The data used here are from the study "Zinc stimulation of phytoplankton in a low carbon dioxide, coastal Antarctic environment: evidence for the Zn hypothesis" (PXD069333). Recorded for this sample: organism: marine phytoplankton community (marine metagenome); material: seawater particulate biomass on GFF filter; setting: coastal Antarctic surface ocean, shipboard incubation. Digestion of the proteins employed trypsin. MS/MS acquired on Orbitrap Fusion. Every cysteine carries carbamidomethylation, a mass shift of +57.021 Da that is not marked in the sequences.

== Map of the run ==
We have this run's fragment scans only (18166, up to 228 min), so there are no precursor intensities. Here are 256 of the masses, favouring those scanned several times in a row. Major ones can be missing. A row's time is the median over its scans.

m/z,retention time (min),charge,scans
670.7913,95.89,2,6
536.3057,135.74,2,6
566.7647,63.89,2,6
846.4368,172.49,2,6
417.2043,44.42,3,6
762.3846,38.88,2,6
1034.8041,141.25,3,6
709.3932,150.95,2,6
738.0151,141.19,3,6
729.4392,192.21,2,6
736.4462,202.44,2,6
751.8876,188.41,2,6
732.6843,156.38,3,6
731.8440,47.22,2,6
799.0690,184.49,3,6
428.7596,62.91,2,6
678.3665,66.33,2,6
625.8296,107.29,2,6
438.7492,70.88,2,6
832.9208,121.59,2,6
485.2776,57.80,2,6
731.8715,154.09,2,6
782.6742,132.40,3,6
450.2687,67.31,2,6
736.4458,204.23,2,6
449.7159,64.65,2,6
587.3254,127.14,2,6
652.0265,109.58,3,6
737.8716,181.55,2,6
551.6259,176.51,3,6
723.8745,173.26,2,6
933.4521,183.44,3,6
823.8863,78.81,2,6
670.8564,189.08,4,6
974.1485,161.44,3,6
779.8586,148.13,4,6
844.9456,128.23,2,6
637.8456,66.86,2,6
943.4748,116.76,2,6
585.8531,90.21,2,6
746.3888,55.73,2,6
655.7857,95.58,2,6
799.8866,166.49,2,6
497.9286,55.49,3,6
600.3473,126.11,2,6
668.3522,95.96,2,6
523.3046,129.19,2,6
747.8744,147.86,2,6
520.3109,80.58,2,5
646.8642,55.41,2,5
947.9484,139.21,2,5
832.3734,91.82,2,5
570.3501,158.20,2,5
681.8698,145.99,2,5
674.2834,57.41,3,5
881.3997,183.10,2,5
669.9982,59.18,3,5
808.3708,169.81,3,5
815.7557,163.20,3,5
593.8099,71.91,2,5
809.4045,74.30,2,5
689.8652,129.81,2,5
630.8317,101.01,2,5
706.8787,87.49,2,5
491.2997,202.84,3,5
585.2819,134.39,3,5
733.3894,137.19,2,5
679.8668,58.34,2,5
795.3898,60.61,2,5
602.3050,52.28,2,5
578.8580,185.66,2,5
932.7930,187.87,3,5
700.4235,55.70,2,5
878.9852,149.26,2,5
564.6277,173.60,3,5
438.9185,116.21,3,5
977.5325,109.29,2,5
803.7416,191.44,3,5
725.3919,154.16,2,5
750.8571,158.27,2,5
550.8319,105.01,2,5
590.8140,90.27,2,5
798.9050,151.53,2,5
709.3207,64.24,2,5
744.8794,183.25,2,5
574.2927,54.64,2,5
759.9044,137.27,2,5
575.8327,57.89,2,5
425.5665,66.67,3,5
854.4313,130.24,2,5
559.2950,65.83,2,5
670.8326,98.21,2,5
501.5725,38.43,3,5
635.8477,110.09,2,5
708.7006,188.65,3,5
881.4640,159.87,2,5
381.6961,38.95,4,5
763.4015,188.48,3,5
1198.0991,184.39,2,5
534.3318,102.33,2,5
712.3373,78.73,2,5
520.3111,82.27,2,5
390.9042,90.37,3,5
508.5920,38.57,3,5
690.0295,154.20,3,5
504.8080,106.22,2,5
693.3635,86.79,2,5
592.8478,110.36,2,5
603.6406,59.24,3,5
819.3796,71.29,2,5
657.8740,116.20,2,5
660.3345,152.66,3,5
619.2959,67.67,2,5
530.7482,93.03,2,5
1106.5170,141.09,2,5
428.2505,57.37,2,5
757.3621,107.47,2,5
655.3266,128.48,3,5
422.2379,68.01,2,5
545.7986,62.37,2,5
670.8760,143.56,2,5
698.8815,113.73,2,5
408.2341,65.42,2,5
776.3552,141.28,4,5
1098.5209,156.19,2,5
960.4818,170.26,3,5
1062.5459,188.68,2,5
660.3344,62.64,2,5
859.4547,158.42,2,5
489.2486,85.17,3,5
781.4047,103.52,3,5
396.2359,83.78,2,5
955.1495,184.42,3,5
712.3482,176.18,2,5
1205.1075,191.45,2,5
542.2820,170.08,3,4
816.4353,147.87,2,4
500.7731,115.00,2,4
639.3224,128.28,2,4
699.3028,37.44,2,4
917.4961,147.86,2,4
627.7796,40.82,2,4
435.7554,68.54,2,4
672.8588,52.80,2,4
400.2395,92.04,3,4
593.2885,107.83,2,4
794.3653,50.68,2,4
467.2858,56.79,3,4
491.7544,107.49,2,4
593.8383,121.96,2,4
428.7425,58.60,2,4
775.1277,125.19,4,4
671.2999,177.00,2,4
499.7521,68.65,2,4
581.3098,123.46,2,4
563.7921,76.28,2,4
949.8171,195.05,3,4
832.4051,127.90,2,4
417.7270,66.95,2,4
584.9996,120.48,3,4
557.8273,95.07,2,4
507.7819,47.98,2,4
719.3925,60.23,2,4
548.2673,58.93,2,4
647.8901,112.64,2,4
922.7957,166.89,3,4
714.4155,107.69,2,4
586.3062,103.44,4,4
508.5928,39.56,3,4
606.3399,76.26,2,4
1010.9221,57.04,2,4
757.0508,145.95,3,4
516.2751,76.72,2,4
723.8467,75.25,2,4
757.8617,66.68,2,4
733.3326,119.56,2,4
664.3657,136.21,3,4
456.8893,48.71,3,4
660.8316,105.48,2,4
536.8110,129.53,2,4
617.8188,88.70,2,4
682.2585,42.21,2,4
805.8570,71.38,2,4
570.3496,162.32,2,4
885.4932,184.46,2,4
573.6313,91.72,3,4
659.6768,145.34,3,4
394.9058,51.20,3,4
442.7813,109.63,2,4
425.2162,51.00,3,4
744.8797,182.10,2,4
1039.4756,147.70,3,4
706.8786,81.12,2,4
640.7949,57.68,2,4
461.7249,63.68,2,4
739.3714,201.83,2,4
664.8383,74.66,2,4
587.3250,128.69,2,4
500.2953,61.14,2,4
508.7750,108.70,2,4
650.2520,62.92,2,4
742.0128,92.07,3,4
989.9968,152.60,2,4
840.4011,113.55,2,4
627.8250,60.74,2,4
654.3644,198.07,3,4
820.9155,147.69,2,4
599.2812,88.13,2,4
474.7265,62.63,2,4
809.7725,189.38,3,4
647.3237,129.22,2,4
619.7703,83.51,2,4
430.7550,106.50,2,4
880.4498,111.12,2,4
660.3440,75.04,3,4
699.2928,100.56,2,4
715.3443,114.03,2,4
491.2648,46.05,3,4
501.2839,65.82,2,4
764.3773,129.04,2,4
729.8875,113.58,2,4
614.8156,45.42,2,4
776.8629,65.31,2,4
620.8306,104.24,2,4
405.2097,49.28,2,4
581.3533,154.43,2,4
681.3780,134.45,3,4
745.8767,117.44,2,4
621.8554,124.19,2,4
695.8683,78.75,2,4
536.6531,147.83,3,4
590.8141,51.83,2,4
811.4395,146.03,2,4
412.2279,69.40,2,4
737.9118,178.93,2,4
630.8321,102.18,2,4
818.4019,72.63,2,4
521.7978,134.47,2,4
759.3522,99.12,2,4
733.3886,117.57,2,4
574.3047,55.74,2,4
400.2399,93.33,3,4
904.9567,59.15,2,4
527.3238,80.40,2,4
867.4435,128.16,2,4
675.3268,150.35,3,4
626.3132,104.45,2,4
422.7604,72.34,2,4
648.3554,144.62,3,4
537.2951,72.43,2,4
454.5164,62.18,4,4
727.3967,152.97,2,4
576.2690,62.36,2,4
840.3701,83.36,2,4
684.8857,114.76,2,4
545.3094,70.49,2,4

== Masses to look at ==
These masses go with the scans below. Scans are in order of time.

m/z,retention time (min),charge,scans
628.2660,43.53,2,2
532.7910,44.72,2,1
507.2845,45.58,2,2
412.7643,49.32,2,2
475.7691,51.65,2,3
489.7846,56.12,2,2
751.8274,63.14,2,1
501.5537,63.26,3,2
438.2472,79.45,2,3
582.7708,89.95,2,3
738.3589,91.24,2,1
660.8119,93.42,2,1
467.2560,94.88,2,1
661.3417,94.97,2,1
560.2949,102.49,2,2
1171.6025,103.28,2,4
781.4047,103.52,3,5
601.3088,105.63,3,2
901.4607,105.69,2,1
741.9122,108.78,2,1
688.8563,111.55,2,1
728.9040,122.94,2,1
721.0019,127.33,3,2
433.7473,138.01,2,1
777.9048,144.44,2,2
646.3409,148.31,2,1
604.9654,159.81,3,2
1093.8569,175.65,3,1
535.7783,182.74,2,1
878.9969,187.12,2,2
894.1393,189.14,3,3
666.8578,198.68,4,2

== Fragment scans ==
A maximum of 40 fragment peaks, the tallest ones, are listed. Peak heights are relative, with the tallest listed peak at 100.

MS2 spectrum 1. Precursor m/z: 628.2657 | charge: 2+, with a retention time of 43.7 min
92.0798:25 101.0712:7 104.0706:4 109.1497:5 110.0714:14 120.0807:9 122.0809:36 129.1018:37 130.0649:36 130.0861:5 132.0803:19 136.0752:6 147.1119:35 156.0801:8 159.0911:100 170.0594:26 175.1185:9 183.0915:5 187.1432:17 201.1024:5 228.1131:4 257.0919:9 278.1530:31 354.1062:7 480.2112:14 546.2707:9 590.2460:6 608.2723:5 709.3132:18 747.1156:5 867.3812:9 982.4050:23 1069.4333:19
Peak labels:
- 147.1119: y1 +K
- 278.1530: y2 +M
- 480.2112: y4 +SD
- 608.2723: y5 +Q
- 709.3132: y6 +T
- 867.3812: y8 +SA
- 982.4050: y9 +D
- 1069.4333: y10 +S
- 129.1018: y1-H2O
- 130.0861: y1-NH3
- 590.2460: y5-H2O
- 101.0712: Imm-Q
- 159.0911: Imm-W
Sequence: WSDSATQSDMK
Probability correct: 99%

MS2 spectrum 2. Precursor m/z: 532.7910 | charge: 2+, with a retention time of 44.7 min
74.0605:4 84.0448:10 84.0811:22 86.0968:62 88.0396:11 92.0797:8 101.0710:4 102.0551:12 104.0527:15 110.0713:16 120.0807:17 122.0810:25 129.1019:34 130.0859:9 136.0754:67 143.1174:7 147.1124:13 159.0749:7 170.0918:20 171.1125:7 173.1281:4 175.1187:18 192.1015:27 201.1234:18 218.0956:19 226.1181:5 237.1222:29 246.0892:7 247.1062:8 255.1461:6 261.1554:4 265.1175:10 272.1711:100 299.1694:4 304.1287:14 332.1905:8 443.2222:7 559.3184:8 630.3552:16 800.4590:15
Peak labels:
- 147.1124: y1 +K
- 261.1554: y2 +N
- 332.1905: y3 +A
- 559.3184: y5 +VQ
- 630.3552: y6 +A
- 800.4590: y8 +GI
- 265.1175: b2 +YT
- 129.1019: y1-H2O
- 130.0859: y1-NH3
- 443.2222: y4-NH3
- 247.1062: b2-H2O
- 304.1287: b3-H2O
- 237.1222: a2
- 299.1694: internal AVQ
- 74.0605: Imm-T
- 84.0448: Imm-Q-NH3
- 84.0811: Imm-K-NH3
- 86.0968: Imm-L/I
- 101.0710: Imm-Q
- 136.0754: Imm-Y
Sequence: YTGIAVQANK
Probability correct: 99%

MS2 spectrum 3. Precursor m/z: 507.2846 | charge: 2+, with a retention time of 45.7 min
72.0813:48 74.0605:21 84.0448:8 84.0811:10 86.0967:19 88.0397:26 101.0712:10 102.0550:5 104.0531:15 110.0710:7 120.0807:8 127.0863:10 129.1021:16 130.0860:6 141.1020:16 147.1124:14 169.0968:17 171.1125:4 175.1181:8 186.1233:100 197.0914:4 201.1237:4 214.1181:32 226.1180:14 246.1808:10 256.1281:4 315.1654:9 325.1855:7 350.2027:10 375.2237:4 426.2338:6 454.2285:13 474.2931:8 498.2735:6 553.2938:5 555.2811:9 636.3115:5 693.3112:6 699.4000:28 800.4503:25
Peak labels:
- 147.1124: y1 +K
- 246.1808: y2 +V
- 375.2237: y3 +E
- 474.2931: y4 +V
- 699.4000: y6 +PQ
- 350.2027: y6++
- 800.4503: y7 +T
- 214.1181: b2 +NV
- 315.1654: b3 +T
- 129.1021: y1-H2O
- 130.0860: y1-NH3
- 197.0914: b2-NH3
- 186.1233: a2
- 498.2735: parent-H2O++
- 201.1237: internal VT
- 226.1180: internal PQ
- 325.1855: internal PQV
- 426.2338: internal VTPQ
- 454.2285: internal PQVE
- 553.2938: internal PQVEV
- 72.0813: Imm-V
- 74.0605: Imm-T
- 84.0448: Imm-E-H2O
- 84.0811: Imm-K-NH3
- 101.0712: Imm-Q
- 102.0550: Imm-E
Sequence: NVTPQVEVK
Probability correct: 99%

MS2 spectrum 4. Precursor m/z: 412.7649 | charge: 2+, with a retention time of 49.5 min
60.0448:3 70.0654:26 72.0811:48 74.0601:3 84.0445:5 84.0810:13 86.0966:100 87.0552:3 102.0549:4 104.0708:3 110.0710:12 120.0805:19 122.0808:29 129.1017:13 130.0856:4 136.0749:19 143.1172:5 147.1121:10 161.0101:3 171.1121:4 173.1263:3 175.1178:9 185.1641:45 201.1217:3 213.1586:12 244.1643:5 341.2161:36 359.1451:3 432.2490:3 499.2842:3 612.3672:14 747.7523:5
Peak labels:
- 147.1121: y1 +K
- 244.1643: y2 +P
- 341.2161: y3 +P
- 499.2842: y5 +SA
- 612.3672: y6 +I
- 213.1586: b2 +VI
- 129.1017: y1-H2O
- 130.0856: y1-NH3
- 185.1641: a2
- 173.1263: internal IS-CO
- 201.1217: internal IS
- 60.0448: Imm-S
- 70.0654: Imm-P
- 72.0811: Imm-V
- 84.0810: Imm-K-NH3
- 86.0966: Imm-L/I
Sequence: VIISAPPK
Probability correct: 98%

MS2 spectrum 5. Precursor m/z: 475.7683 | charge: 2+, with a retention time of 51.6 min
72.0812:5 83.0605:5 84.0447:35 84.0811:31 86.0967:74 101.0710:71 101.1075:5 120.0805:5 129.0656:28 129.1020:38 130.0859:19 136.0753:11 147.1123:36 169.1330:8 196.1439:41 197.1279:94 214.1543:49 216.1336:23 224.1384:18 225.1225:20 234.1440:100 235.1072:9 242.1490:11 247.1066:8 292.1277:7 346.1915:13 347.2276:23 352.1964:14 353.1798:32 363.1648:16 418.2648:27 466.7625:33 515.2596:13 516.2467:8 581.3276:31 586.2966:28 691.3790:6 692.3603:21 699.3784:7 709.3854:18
Peak labels:
- 147.1123: y1 +K
- 234.1440: y2 +S
- 347.2276: y3 +I
- 418.2648: y4 +A
- 581.3276: y5 +Y
- 709.3854: y6 +Q
- 242.1490: b2 +QI
- 129.1020: y1-H2O
- 130.0859: y1-NH3
- 216.1336: y2-H2O
- 691.3790: y6-H2O
- 692.3603: y6-NH3
- 346.1915: y6-H2O++
- 224.1384: b2-H2O
- 225.1225: b2-NH3
- 352.1964: b3-H2O
- 353.1798: b3-NH3
- 515.2596: b4-H2O
- 516.2467: b4-NH3
- 586.2966: b5-H2O
- 699.3784: b6-H2O
- 101.0710: a1
- 214.1543: a2
- 466.7625: parent-H2O++
- 235.1072: internal YA
- 292.1277: internal QY
- 363.1648: internal QYA
- 84.0447: Imm-Q-NH3
- 84.0811: Imm-K-NH3
- 86.0967: Imm-L/I
- 101.1075: Imm-K
- 136.0753: Imm-Y
Sequence: QIQYAISK
Probability correct: 99%

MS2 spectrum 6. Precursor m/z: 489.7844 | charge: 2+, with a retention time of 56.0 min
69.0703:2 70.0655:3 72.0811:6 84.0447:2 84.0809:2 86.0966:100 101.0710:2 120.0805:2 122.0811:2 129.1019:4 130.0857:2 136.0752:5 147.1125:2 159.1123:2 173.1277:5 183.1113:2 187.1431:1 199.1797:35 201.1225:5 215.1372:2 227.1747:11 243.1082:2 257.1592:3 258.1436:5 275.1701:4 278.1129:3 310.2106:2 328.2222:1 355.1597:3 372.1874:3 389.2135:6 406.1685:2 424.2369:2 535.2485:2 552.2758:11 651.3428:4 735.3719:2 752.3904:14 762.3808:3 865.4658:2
Peak labels:
- 147.1125: y1 +K
- 275.1701: y2 +Q
- 389.2135: y3 +N
- 552.2758: y4 +Y
- 651.3428: y5 +V
- 752.3904: y6 +T
- 227.1747: b2 +IL
- 328.2222: b3 +T
- 129.1019: y1-H2O
- 130.0857: y1-NH3
- 257.1592: y2-H2O
- 258.1436: y2-NH3
- 372.1874: y3-NH3
- 535.2485: y4-NH3
- 735.3719: y6-NH3
- 424.2369: y7-H2O++
- 310.2106: b3-H2O
- 199.1797: a2
- 173.1277: internal TV-CO
- 183.1113: internal TV-H2O
- 187.1431: internal LT-CO
- 201.1225: internal TV
- 215.1372: internal LT
- 243.1082: internal NQ
- 278.1129: internal YN
- 406.1685: internal YNQ
- 72.0811: Imm-V
- 84.0447: Imm-Q-NH3
- 84.0809: Imm-K-NH3
- 86.0966: Imm-L/I
- 101.0710: Imm-Q
- 136.0752: Imm-Y
Sequence: ILTVYNQK
Probability correct: 99%

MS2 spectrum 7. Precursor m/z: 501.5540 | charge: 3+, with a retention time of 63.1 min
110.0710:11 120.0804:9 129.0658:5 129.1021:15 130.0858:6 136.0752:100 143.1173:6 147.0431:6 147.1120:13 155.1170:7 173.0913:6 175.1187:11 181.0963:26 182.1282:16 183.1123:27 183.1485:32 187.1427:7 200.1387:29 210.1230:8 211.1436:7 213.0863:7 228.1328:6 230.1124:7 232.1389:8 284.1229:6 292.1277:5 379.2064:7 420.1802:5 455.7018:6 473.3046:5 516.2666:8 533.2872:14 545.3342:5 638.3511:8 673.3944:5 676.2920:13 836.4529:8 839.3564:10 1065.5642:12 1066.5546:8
Peak labels:
- 175.1187: y1 +R
- 232.1389: y2 +G
- 379.2064: y3 +F
- 516.2666: y4 +H
- 676.2920: y5 +C
- 839.3564: y6 +Y
- 420.1802: y6++
- 455.7018: y7++ +A
- 292.1277: b2 +YQ
- 110.0710: Imm-H
- 120.0804: Imm-F
- 136.0752: Imm-Y
Sequence: YQETAAYCHFGR
Probability correct: 99%

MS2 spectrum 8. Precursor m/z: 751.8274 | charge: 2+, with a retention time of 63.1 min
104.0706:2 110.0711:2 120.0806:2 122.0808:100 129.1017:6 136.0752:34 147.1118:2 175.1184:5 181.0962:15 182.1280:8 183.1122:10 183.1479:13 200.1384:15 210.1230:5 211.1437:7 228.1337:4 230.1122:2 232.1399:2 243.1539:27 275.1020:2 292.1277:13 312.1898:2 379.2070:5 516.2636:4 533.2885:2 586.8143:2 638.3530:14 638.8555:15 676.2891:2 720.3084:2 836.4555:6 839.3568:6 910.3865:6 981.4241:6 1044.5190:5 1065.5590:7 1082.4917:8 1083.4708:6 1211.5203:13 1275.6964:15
Same neutral mass as scan 7, at another charge and at about the same time. Recurring here: scan 7's b2, y1, y2, y3, y4, y5 and y6.
Peak labels:
- 175.1184: y1 +R
- 232.1399: y2 +G
- 379.2070: y3 +F
- 516.2636: y4 +H
- 676.2891: y5 +C
- 839.3568: y6 +Y
- 910.3865: y7 +A
- 981.4241: y8 +A
- 1082.4917: y9 +T
- 1211.5203: y10 +E
- 292.1277: b2 +YQ
- 275.1020: b2-NH3
- 110.0711: Imm-H
- 120.0806: Imm-F
- 136.0752: Imm-Y
Sequence: YQETAAYCHFGR
Probability correct: 99%

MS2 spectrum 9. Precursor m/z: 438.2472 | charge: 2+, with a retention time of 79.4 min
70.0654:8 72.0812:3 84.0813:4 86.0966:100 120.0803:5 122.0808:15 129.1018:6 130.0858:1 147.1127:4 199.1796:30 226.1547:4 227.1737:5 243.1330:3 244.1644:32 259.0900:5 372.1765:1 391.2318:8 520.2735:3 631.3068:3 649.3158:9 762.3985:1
Peak labels:
- 147.1127: y1 +K
- 244.1644: y2 +P
- 391.2318: y3 +F
- 520.2735: y4 +E
- 649.3158: y5 +E
- 762.3985: y6 +L
- 227.1737: b2 +LL
- 129.1018: y1-H2O
- 130.0858: y1-NH3
- 226.1547: y2-H2O
- 631.3068: y5-H2O
- 199.1796: a2
- 243.1330: internal LE
- 259.0900: internal EE
- 372.1765: internal LEE
- 70.0654: Imm-P
- 84.0813: Imm-K-NH3
- 86.0966: Imm-L/I
- 120.0803: Imm-F
Sequence: LLEEFPK
Probability correct: 50%
Other possibilities: ILEEFPK, probability 50%

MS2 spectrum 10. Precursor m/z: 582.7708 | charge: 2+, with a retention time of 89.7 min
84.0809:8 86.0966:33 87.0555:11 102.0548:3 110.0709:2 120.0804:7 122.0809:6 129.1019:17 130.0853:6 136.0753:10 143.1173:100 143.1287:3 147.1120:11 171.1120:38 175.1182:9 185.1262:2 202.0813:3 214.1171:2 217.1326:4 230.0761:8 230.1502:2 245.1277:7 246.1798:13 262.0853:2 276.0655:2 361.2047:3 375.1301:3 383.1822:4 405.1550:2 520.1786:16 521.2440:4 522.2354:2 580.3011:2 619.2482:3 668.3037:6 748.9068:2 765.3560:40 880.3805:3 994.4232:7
Peak labels:
- 147.1120: y1 +K
- 246.1798: y2 +V
- 361.2047: y3 +D
- 668.3037: y5 +FC
- 765.3560: y6 +P
- 383.1822: y6++
- 880.3805: y7 +D
- 994.4232: y8 +N
- 171.1120: b2 +AV
- 129.1019: y1-H2O
- 130.0853: y1-NH3
- 143.1173: a2
- 202.0813: internal ND-CO
- 214.1171: internal VN
- 217.1326: internal PF-CO
- 230.0761: internal ND
- 245.1277: internal PF
- 276.0655: internal CD
- 375.1301: internal CDV
- 405.1550: internal PFC
- 619.2482: internal PFCDV
- 84.0809: Imm-K-NH3
- 87.0555: Imm-N
- 120.0804: Imm-F
Sequence: AVNDPFCDVK
Probability correct: 99%

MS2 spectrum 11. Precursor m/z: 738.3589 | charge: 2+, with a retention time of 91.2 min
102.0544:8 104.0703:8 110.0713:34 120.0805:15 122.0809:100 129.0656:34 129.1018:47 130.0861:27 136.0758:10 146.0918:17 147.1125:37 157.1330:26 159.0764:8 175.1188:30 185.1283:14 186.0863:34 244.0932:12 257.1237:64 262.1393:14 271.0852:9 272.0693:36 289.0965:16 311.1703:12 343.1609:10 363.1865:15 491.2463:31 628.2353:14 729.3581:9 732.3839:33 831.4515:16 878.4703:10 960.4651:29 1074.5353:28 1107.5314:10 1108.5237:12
Peak labels:
- 147.1125: y1 +K
- 262.1393: y2 +D
- 363.1865: y3 +T
- 491.2463: y5 +GA
- 732.3839: y7 +LQ
- 831.4515: y8 +V
- 1074.5353: y10 +NE
- 289.0965: b2 +QC
- 129.1018: y1-H2O
- 130.0861: y1-NH3
- 271.0852: b2-H2O
- 272.0693: b2-NH3
- 628.2353: b5-NH3
- 729.3581: parent-H2O++
- 257.1237: internal QGA
- 343.1609: internal NEV
- 102.0544: Imm-E
Sequence: QCINEVLQGATDK
Probability correct: 99%

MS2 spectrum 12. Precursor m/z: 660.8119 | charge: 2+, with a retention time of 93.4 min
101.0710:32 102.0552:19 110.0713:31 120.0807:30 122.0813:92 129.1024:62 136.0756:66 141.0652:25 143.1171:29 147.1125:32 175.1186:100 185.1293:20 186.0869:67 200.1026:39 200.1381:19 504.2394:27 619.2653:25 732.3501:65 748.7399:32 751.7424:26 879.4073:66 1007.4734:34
Peak labels:
- 175.1186: y1 +R
- 504.2394: y4 +EAE
- 619.2653: y5 +D
- 732.3501: y6 +I
- 1007.4734: y8 +QF
- 186.0869: b3 +GGA
- 200.1026: internal AQ
- 101.0710: Imm-Q
- 102.0552: Imm-E
- 120.0807: Imm-F
Sequence: GGAQQFIDEAER
Probability correct: 99%

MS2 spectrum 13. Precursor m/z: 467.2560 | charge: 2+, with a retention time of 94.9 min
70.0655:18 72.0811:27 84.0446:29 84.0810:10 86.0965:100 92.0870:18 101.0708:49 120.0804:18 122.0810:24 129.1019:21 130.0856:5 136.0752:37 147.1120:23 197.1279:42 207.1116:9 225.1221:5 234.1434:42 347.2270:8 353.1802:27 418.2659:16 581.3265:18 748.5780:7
Compared with scan 5, this peptide measures about 17.02 Da lighter. The peaks in common include scan 5's y1, y2, y3, y4 and y5. Moved by the same mass: scan 5's b2 to 225.1221.
Peak labels:
- 147.1120: y1 +K
- 234.1434: y2 +S
- 347.2270: y3 +I
- 418.2659: y4 +A
- 581.3265: y5 +Y
- 225.1221: b2 +(pyro)-QI
- 353.1802: b3 +Q
- 129.1019: y1-H2O
- 130.0856: y1-NH3
- 207.1116: b2-H2O
- 84.0446: a1
- 197.1279: a2
- 84.0810: Imm-K-NH3
- 86.0965: Imm-L/I
- 101.0708: Imm-Q
- 136.0752: Imm-Y
Sequence: (pyro)-QIQYAISK
Probability correct: 99%

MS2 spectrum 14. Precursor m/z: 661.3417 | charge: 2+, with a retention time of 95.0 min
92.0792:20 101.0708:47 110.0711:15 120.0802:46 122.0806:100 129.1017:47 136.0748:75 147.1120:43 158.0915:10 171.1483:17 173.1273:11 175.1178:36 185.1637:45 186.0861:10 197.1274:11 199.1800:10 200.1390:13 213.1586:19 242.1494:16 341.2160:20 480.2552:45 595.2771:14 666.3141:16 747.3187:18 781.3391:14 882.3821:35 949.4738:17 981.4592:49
Peak labels:
- 175.1178: y1 +R
- 480.2552: y4 +GFT
- 595.2771: y5 +D
- 666.3141: y6 +A
- 781.3391: y7 +D
- 882.3821: y8 +T
- 981.4592: y9 +V
- 213.1586: b2 +VL
- 341.2160: b3 +Q
- 158.0915: y1-NH3
- 185.1637: a2
- 242.1494: internal LQ
- 101.0708: Imm-Q
- 120.0802: Imm-F
Sequence: VLQVTDADGFTR
Probability correct: 99%

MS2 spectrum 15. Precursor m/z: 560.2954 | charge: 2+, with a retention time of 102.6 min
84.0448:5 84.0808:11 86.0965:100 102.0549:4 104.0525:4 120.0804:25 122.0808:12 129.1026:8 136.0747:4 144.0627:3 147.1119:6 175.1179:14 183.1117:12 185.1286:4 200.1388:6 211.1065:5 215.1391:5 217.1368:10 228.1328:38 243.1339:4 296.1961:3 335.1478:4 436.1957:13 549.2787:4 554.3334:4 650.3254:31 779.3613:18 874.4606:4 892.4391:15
Peak labels:
- 175.1179: y1 +R
- 335.1478: y2 +C
- 436.1957: y3 +T
- 549.2787: y4 +I
- 650.3254: y5 +T
- 779.3613: y6 +E
- 228.1328: b2 +LN
- 211.1065: b2-NH3
- 200.1388: a2
- 215.1391: internal TI
- 243.1339: internal LE
- 84.0448: Imm-E-H2O
- 86.0965: Imm-L/I
- 102.0549: Imm-E
Sequence: LNLETITCR
Probability correct: 99%

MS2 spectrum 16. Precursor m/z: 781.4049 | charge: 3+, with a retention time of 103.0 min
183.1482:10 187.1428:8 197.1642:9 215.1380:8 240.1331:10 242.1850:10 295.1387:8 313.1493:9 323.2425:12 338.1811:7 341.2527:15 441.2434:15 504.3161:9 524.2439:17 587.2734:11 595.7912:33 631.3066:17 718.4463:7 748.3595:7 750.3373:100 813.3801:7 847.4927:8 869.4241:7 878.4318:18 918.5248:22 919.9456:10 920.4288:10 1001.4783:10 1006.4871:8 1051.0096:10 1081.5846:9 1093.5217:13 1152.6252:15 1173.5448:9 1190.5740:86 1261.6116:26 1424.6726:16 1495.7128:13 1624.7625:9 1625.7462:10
Peak labels:
- 338.1811: y2 +RY
- 524.2439: y4 +GE
- 750.3373: y6 +PE
- 878.4318: y7 +K
- 1006.4871: y8 +Q
- 1093.5217: y9 +S
- 1190.5740: y10 +P
- 595.7912: y10++
- 1261.6116: y11 +A
- 631.3066: y11++
- 1424.6726: y12 +Y
- 1495.7128: y13 +A
- 748.3595: y13++
- 1624.7625: y14 +E
- 869.4241: y15++ +I
- 919.9456: y16++ +T
- 1001.4783: y17++ +Y
- 1051.0096: y18++ +V
- 242.1850: b2 +KL
- 341.2527: b3 +V
- 504.3161: b4 +Y
- 718.4463: b6 +TI
- 847.4927: b7 +E
- 918.5248: b8 +A
- 1081.5846: b9 +Y
- 1152.6252: b10 +A
- 1173.5448: y10-NH3
- 587.2734: y10-NH3++
- 323.2425: b3-H2O
- 187.1428: internal TI-CO
- 215.1380: internal TI
- 295.1387: internal PSQ-H2O
- 313.1493: internal PSQ
- 441.2434: internal PSQK
Sequence: KLVYTIEAYAPSQKPEGERY
Probability correct: 99%

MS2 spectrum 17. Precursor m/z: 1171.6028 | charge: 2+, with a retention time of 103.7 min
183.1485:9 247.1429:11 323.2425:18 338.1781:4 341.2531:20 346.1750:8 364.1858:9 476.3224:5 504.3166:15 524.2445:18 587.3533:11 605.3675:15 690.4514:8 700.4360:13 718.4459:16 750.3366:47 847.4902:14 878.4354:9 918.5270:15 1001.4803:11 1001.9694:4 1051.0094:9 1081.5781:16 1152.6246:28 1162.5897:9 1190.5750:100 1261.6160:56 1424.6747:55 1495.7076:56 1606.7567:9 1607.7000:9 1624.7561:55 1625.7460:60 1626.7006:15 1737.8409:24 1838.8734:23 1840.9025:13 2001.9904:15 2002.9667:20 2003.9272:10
The same neutral mass as scan 16, in a different charge state. Shared peaks include scan 16's y7, y10, y11, y12, y13, y14, y17++ and y18++.
Peak labels:
- 338.1781: y2 +RY
- 524.2445: y4 +GE
- 750.3366: y6 +PE
- 878.4354: y7 +K
- 1190.5750: y10 +PSQ
- 1261.6160: y11 +A
- 1424.6747: y12 +Y
- 1495.7076: y13 +A
- 1624.7561: y14 +E
- 1737.8409: y15 +I
- 1838.8734: y16 +T
- 1001.4803: y17++ +Y
- 1051.0094: y18++ +V
- 341.2531: b3 +KLV
- 504.3166: b4 +Y
- 605.3675: b5 +T
- 718.4459: b6 +I
- 847.4902: b7 +E
- 918.5270: b8 +A
- 1081.5781: b9 +Y
- 1152.6246: b10 +A
- 1606.7567: y14-H2O
- 323.2425: b3-H2O
- 587.3533: b5-H2O
- 700.4360: b6-H2O
- 476.3224: a4
- 690.4514: a6
- 1162.5897: parent-H2O++
- 346.1750: internal VYT-H2O
- 364.1858: internal VYT
- 1625.7460: y14 isotope
Sequence: KLVYTIEAYAPSQKPEGERY
Probability correct: 99%

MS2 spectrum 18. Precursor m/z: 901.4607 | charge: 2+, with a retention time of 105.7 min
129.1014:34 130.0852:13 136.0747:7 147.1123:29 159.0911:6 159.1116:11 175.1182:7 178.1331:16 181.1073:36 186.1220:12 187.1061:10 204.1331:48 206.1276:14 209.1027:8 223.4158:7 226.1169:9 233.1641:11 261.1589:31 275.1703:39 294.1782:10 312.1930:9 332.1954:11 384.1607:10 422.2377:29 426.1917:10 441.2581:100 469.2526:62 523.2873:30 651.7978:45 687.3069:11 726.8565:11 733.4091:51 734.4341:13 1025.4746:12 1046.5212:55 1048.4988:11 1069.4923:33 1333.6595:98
Peak labels:
- 147.1123: y1 +K
- 204.1331: y2 +G
- 275.1703: y3 +A
- 422.2377: y4 +F
- 523.2873: y5 +T
- 1333.6595: y13
- 261.1589: b2 +LF
- 332.1954: b3 +A
- 469.2526: b4 +H
- 1069.4923: b10
- 129.1014: y1-H2O
- 130.0852: y1-NH3
- 186.1220: y2-H2O
- 187.1061: y2-NH3
- 726.8565: y14-H2O++
- 233.1641: a2
- 441.2581: a4
- 181.1073: internal AH-CO
- 209.1027: internal AH
- 294.1782: internal TPI-H2O
- 312.1930: internal TPI
Sequence: LFAHPSEEGTPITFAGK
Probability correct: 99%

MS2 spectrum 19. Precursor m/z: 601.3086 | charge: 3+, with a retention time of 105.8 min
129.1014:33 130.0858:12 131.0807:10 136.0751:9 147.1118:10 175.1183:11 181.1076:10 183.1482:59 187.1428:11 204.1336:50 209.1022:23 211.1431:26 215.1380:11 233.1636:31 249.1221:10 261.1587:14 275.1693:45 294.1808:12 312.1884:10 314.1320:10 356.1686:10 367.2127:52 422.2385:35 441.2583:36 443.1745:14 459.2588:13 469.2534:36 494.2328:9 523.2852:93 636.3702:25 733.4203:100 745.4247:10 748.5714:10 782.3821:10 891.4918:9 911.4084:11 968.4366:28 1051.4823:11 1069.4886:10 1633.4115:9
The same neutral mass as scan 18, at another charge and at about the same time. Recurring here: that scan's b2, b4, b10, y1, y2, y3, y4 and y5.
Peak labels:
- 147.1118: y1 +K
- 204.1336: y2 +G
- 275.1693: y3 +A
- 422.2385: y4 +F
- 523.2852: y5 +T
- 636.3702: y6 +I
- 733.4203: y7 +P
- 367.2127: y7++
- 891.4918: y9 +GT
- 261.1587: b2 +LF
- 469.2534: b4 +AH
- 782.3821: b7 +PSE
- 968.4366: b9 +EG
- 1069.4886: b10 +T
- 129.1014: y1-H2O
- 130.0858: y1-NH3
- 1051.4823: b10-H2O
- 233.1636: a2
- 441.2583: a4
- 181.1076: internal AH-CO
- 183.1482: internal PI-CO
- 187.1428: internal IT-CO
- 209.1022: internal AH
- 211.1431: internal PI
- 215.1380: internal IT
- 249.1221: internal TF
- 294.1808: internal TPI-H2O
- 312.1884: internal TPI
- 314.1320: internal PSE
- 356.1686: internal FAH
- 443.1745: internal PSEE
- 459.2588: internal PITF
Sequence: LFAHPSEEGTPITFAGK
Probability correct: 99%

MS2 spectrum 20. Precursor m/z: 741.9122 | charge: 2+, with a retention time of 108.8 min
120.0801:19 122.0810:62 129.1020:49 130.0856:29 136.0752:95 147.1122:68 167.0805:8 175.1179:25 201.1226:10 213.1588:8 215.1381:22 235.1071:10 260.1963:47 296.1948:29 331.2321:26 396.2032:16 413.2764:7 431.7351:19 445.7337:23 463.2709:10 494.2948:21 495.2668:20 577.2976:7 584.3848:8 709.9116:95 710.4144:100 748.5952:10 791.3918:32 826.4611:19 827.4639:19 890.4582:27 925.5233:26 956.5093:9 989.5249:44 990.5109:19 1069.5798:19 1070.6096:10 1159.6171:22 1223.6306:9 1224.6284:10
Peak labels:
- 147.1122: y1 +K
- 260.1963: y2 +L
- 331.2321: y3 +A
- 494.2948: y4 +Y
- 791.3918: b7
- 396.2032: b7++
- 890.4582: b8 +V
- 445.7337: b8++
- 989.5249: b9 +V
- 495.2668: b9++
- 1223.6306: b11 +YA
- 129.1020: y1-H2O
- 130.0856: y1-NH3
- 826.4611: b8-CH4SO
- 709.9116: parent-CH4SO++
- 201.1226: internal TV
- 235.1071: internal YA
- 136.0752: Imm-Y
- 710.4144: parent-CH4SO++ isotope
- 827.4639: b8-CH4SO isotope
- 1224.6284: b11 isotope
Sequence: KTVTVM(ox)DVVYALK
Probability correct: 98%

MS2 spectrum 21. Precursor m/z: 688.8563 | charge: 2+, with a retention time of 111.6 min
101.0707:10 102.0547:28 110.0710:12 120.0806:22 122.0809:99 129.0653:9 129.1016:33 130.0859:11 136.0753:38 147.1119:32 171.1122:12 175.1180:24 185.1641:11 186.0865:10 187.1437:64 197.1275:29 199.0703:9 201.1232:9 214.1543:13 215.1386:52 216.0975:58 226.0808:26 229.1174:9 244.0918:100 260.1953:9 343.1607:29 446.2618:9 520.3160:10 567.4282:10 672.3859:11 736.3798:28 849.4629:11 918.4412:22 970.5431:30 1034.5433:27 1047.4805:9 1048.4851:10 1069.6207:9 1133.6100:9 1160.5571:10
Peak labels:
- 147.1119: y1 +K
- 260.1953: y2 +L
- 520.3160: y4 +LM(ox)
- 736.3798: y6 +SE
- 849.4629: y7 +I
- 1034.5433: y9 +GQ
- 1133.6100: y10 +V
- 244.0918: b2 +NE
- 343.1607: b3 +V
- 129.1016: y1-H2O
- 130.0859: y1-NH3
- 672.3859: y6-CH4SO
- 1069.6207: y10-CH4SO
- 226.0808: b2-H2O
- 216.0975: a2
- 101.0707: Imm-Q
- 102.0547: Imm-E
Sequence: NEVGQISELM(ox)LK
Probability correct: 99%

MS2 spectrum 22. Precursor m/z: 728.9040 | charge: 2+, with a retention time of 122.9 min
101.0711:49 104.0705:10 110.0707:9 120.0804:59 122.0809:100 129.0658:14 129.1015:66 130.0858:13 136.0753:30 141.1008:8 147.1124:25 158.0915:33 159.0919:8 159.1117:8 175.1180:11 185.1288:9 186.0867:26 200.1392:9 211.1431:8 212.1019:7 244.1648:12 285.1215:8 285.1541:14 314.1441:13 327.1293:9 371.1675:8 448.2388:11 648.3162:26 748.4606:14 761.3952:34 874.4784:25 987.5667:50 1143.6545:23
Peak labels:
- 147.1124: y1 +K
- 448.2388: y4 +TEA
- 648.3162: y6 +AE
- 761.3952: y7 +I
- 874.4784: y8 +L
- 987.5667: y9 +I
- 1143.6545: y11 +GV
- 186.0867: b2 +NA
- 314.1441: b3 +Q
- 371.1675: b4 +G
- 129.1015: y1-H2O
- 130.0858: y1-NH3
- 200.1392: y2-H2O
- 158.0915: a2
- 285.1541: internal QGV
- 101.0711: Imm-Q
Sequence: NAQGVILIAETEAK
Probability correct: 99%

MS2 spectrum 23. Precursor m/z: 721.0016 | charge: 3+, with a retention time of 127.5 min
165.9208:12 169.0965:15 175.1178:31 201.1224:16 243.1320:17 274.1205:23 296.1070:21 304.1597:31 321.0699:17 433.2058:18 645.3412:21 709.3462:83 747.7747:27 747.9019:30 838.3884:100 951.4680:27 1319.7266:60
Peak labels:
- 175.1178: y1 +R
- 304.1597: y2 +E
- 433.2058: y3 +E
- 709.3462: y5 +YL
- 951.4680: y7 +LE
- 274.1205: b2 +IC
- 838.3884: b6
- 243.1320: internal LE
Sequence: ICCYLKEDQLEYLEER
Probability correct: 90%

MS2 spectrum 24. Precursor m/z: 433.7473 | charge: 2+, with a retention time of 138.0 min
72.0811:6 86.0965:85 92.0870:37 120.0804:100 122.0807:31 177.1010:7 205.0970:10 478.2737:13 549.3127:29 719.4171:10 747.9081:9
Peak labels:
- 478.2737: y4
- 549.3127: y5 +A
- 719.4171: y7 +GL
- 205.0970: b2 +FG
- 177.1010: a2
- 72.0811: Imm-V
- 86.0965: Imm-L/I
- 120.0804: Imm-F
Sequence: FGLAGVFR
Probability correct: 90%

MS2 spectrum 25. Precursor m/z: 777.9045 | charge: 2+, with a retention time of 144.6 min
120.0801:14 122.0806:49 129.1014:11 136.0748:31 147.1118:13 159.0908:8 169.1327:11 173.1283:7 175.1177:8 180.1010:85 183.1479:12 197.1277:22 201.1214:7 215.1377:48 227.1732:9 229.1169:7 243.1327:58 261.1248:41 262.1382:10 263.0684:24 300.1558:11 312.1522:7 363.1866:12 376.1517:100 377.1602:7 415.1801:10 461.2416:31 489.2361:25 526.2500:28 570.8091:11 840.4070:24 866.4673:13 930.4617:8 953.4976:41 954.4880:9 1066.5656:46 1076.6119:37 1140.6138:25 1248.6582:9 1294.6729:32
Peak labels:
- 147.1118: y1 +K
- 262.1382: y2 +D
- 363.1866: y3 +T
- 526.2500: y4 +Y
- 840.4070: y7 +NSL
- 953.4976: y8 +I
- 1066.5656: y9 +I
- 1294.6729: y11 +DI
- 261.1248: b2 +LM(ox)
- 376.1517: b3 +D
- 489.2361: b4 +I
- 129.1014: y1-H2O
- 197.1277: b2-CH4SO
- 312.1522: b3-CH4SO
- 461.2416: a4
- 173.1283: internal SL-CO
- 201.1214: internal SL
- 227.1732: internal II
- 229.1169: internal DI
- 263.0684: internal M(ox)D
- 136.0748: Imm-Y
Sequence: LM(ox)DIIINSLYTDK
Probability correct: 99%

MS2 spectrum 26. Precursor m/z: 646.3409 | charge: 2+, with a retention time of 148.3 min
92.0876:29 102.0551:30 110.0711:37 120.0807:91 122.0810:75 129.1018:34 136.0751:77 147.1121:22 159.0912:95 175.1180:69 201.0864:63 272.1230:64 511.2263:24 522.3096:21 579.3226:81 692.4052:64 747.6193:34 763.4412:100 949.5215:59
Peak labels:
- 175.1180: y1 +R
- 579.3226: y5
- 692.4052: y6 +L
- 763.4412: y7 +A
- 949.5215: y8 +W
- 201.0864: b2 +EA
- 272.1230: b3 +A
- 511.2263: b5-H2O
- 102.0551: a1
- 136.0751: Imm-Y
- 159.0912: Imm-W
Sequence: EAAAWALGYIAR
Probability correct: 99%

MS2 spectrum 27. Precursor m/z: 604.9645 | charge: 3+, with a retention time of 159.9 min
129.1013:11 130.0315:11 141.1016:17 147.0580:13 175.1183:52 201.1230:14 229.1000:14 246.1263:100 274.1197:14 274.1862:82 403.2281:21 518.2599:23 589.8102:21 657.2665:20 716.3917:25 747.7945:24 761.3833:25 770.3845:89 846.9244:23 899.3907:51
Peak labels:
- 175.1183: y1 +R
- 274.1862: y2 +V
- 403.2281: y3 +E
- 518.2599: y4 +D
- 716.3917: y6 +VV
- 770.3845: y13++
- 274.1197: b2 +CL
- 899.3907: b7
- 761.3833: y13-H2O++
- 246.1263: a2
- 201.1230: internal TV
Sequence: CLFVDLEPTVVDEVR + a sodium ion in place of a proton (+21.982 Da) (site open)
Probability correct: 90%

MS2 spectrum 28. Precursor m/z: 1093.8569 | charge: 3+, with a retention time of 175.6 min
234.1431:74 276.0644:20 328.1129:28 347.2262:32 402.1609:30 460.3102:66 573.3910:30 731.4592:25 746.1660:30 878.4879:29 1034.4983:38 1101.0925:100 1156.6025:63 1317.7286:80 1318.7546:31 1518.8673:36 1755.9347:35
Peak labels:
- 234.1431: y2 +SK
- 347.2262: y3 +I
- 460.3102: y4 +L
- 573.3910: y5 +L
- 731.4592: y7 +GT
- 1317.7286: y15
- 1755.9347: y19
- 276.0644: internal CD
Sequence: ETEGCDCLQGFQVTHSIGGGTGSGLGTLLISK
Probability correct: 60%

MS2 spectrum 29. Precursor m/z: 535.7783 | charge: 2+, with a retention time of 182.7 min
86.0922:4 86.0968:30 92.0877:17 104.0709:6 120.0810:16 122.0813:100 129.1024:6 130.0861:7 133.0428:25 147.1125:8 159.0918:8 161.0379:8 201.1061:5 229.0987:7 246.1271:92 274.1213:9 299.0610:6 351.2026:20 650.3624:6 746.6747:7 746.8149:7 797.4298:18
Peak labels:
- 147.1125: y1 +K
- 351.2026: y3 +GF
- 650.3624: y5 +LW
- 797.4298: y6 +F
- 274.1213: b2 +CI
- 129.1024: y1-H2O
- 130.0861: y1-NH3
- 133.0428: a1
- 246.1271: a2
- 86.0968: Imm-L/I
- 120.0810: Imm-F
- 159.0918: Imm-W
Sequence: CIFLWGFK
Probability correct: 99%

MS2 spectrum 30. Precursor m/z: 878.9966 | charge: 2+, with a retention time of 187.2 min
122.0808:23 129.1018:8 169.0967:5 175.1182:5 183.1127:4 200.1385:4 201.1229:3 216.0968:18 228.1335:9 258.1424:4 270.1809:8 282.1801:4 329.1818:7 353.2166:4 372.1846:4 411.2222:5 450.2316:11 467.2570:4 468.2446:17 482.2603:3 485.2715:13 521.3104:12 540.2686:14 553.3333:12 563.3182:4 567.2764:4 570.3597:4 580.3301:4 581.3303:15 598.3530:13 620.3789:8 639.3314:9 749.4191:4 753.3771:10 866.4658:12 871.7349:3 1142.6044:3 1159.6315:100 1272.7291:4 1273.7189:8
Peak labels:
- 521.3104: y4
- 620.3789: y5 +V
- 749.4191: y6 +E
- 1159.6315: y10
- 580.3301: y10++
- 1272.7291: y11 +I
- 270.1809: b3 +LGV
- 485.2715: b5 +NT
- 598.3530: b6 +I
- 129.1018: y1-H2O
- 1142.6044: y10-NH3
- 467.2570: b5-H2O
- 468.2446: b5-NH3
- 581.3303: b6-NH3
- 570.3597: a6
- 200.1385: internal NI-CO
- 216.0968: internal NT
- 228.1335: internal NI
- 329.1818: internal NTI
- 372.1846: internal GVNT
- 411.2222: internal PGIE(me)
- 540.2686: internal PGIE(me)E
- 639.3314: internal PGIE(me)EV
Sequence: LGVNTIPGIE(me)EVNIFK
Probability correct: 35%

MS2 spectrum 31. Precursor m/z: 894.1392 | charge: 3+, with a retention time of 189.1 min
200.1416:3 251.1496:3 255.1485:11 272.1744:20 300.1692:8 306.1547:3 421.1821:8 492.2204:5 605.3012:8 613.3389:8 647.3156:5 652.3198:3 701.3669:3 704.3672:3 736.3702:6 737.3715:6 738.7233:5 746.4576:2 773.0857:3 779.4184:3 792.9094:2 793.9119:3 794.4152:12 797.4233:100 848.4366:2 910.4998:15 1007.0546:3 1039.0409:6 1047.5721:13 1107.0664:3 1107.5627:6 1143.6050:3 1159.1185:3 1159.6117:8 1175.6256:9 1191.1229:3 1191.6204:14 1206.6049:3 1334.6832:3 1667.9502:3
Peak labels:
- 613.3389: y6
- 797.4233: y8 +PS
- 910.4998: y9 +L
- 1047.5721: y10 +H
- 1175.6256: y11 +Q
- 1107.0664: y20++
- 1191.1229: y22++ +PA
- 794.4152: y22+++
- 300.1692: b2 +WL
- 647.3156: b11++
- 779.4184: y8-H2O
- 1159.1185: y22-CH4SO++
- 272.1744: a2
- 251.1496: internal HL
- 306.1547: internal PAH
- 421.1821: internal PAHD
- 492.2204: internal PAHDA
- 605.3012: internal PAHDAL
- 1107.5627: y20++ isotope
- 1159.6117: y22-CH4SO++ isotope
Sequence: WLPAHDALLEM(ox)LVQHLPSPAAAQR
Probability correct: 90%

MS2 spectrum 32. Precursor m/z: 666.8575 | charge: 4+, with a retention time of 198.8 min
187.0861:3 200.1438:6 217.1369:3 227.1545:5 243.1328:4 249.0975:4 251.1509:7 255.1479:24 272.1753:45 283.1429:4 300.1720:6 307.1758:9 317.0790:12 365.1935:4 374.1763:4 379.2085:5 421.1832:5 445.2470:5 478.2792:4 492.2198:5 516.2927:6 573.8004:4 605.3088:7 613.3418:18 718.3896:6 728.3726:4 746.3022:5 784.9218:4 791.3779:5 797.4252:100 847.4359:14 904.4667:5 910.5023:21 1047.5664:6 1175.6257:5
Against scan 31, the neutral mass is about 15.99 Da lighter. Recurring here: scan 31's b2, y6, y8, y9, y10 and y11.
Peak labels:
- 445.2470: y4
- 516.2927: y5 +A
- 613.3418: y6 +P
- 307.1758: y6++
- 797.4252: y8 +PS
- 910.5023: y9 +L
- 1047.5664: y10 +H
- 1175.6257: y11 +Q
- 300.1720: b2 +WL
- 605.3088: b5 +PAH
- 791.3779: b7 +DA
- 904.4667: b8 +L
- 573.8004: b10++ +LE
- 379.2085: b3-H2O
- 272.1753: a2
- 243.1328: internal LE
- 251.1509: internal HL
- 365.1935: internal VQH
- 374.1763: internal LEM
- 421.1832: internal PAHD
- 478.2792: internal LVQH
- 492.2198: internal PAHDA
Sequence: WLPAHDALLEMLVQHLPSPAAAQR
Probability correct: 99%

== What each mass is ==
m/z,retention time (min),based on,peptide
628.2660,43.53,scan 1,WSDSATQSDMK
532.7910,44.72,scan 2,YTGIAVQANK
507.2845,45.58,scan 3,NVTPQVEVK
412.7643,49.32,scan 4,VIISAPPK
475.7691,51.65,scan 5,QIQYAISK
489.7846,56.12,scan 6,ILTVYNQK
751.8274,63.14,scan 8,YQETAAYCHFGR
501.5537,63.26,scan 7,YQETAAYCHFGR
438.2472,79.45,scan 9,LLEEFPK (I or L uncertain)
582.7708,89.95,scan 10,AVNDPFCDVK
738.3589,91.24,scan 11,QCINEVLQGATDK
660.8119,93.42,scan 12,GGAQQFIDEAER
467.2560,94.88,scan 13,(pyro)-QIQYAISK
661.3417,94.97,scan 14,VLQVTDADGFTR
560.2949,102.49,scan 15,LNLETITCR
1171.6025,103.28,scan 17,KLVYTIEAYAPSQKPEGERY
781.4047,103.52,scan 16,KLVYTIEAYAPSQKPEGERY
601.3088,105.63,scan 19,LFAHPSEEGTPITFAGK
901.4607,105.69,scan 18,LFAHPSEEGTPITFAGK
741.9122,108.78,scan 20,KTVTVM(ox)DVVYALK
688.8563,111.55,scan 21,NEVGQISELM(ox)LK
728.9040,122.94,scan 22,NAQGVILIAETEAK
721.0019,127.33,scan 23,ICCYLKEDQLEYLEER
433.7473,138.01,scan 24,FGLAGVFR
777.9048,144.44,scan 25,LM(ox)DIIINSLYTDK
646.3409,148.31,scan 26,EAAAWALGYIAR
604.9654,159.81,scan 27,"CLFVDLEPTVVDEVR plus a sodium ion in place of a proton (+21.982 Da), site not determined"
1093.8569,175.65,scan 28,ETEGCDCLQGFQVTHSIGGGTGSGLGTLLISK (uncertain)
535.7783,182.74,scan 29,CIFLWGFK
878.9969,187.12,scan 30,LGVNTIPGIE(me)EVNIFK (only a guess)
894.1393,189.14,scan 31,WLPAHDALLEM(ox)LVQHLPSPAAAQR
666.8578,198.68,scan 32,WLPAHDALLEMLVQHLPSPAAAQR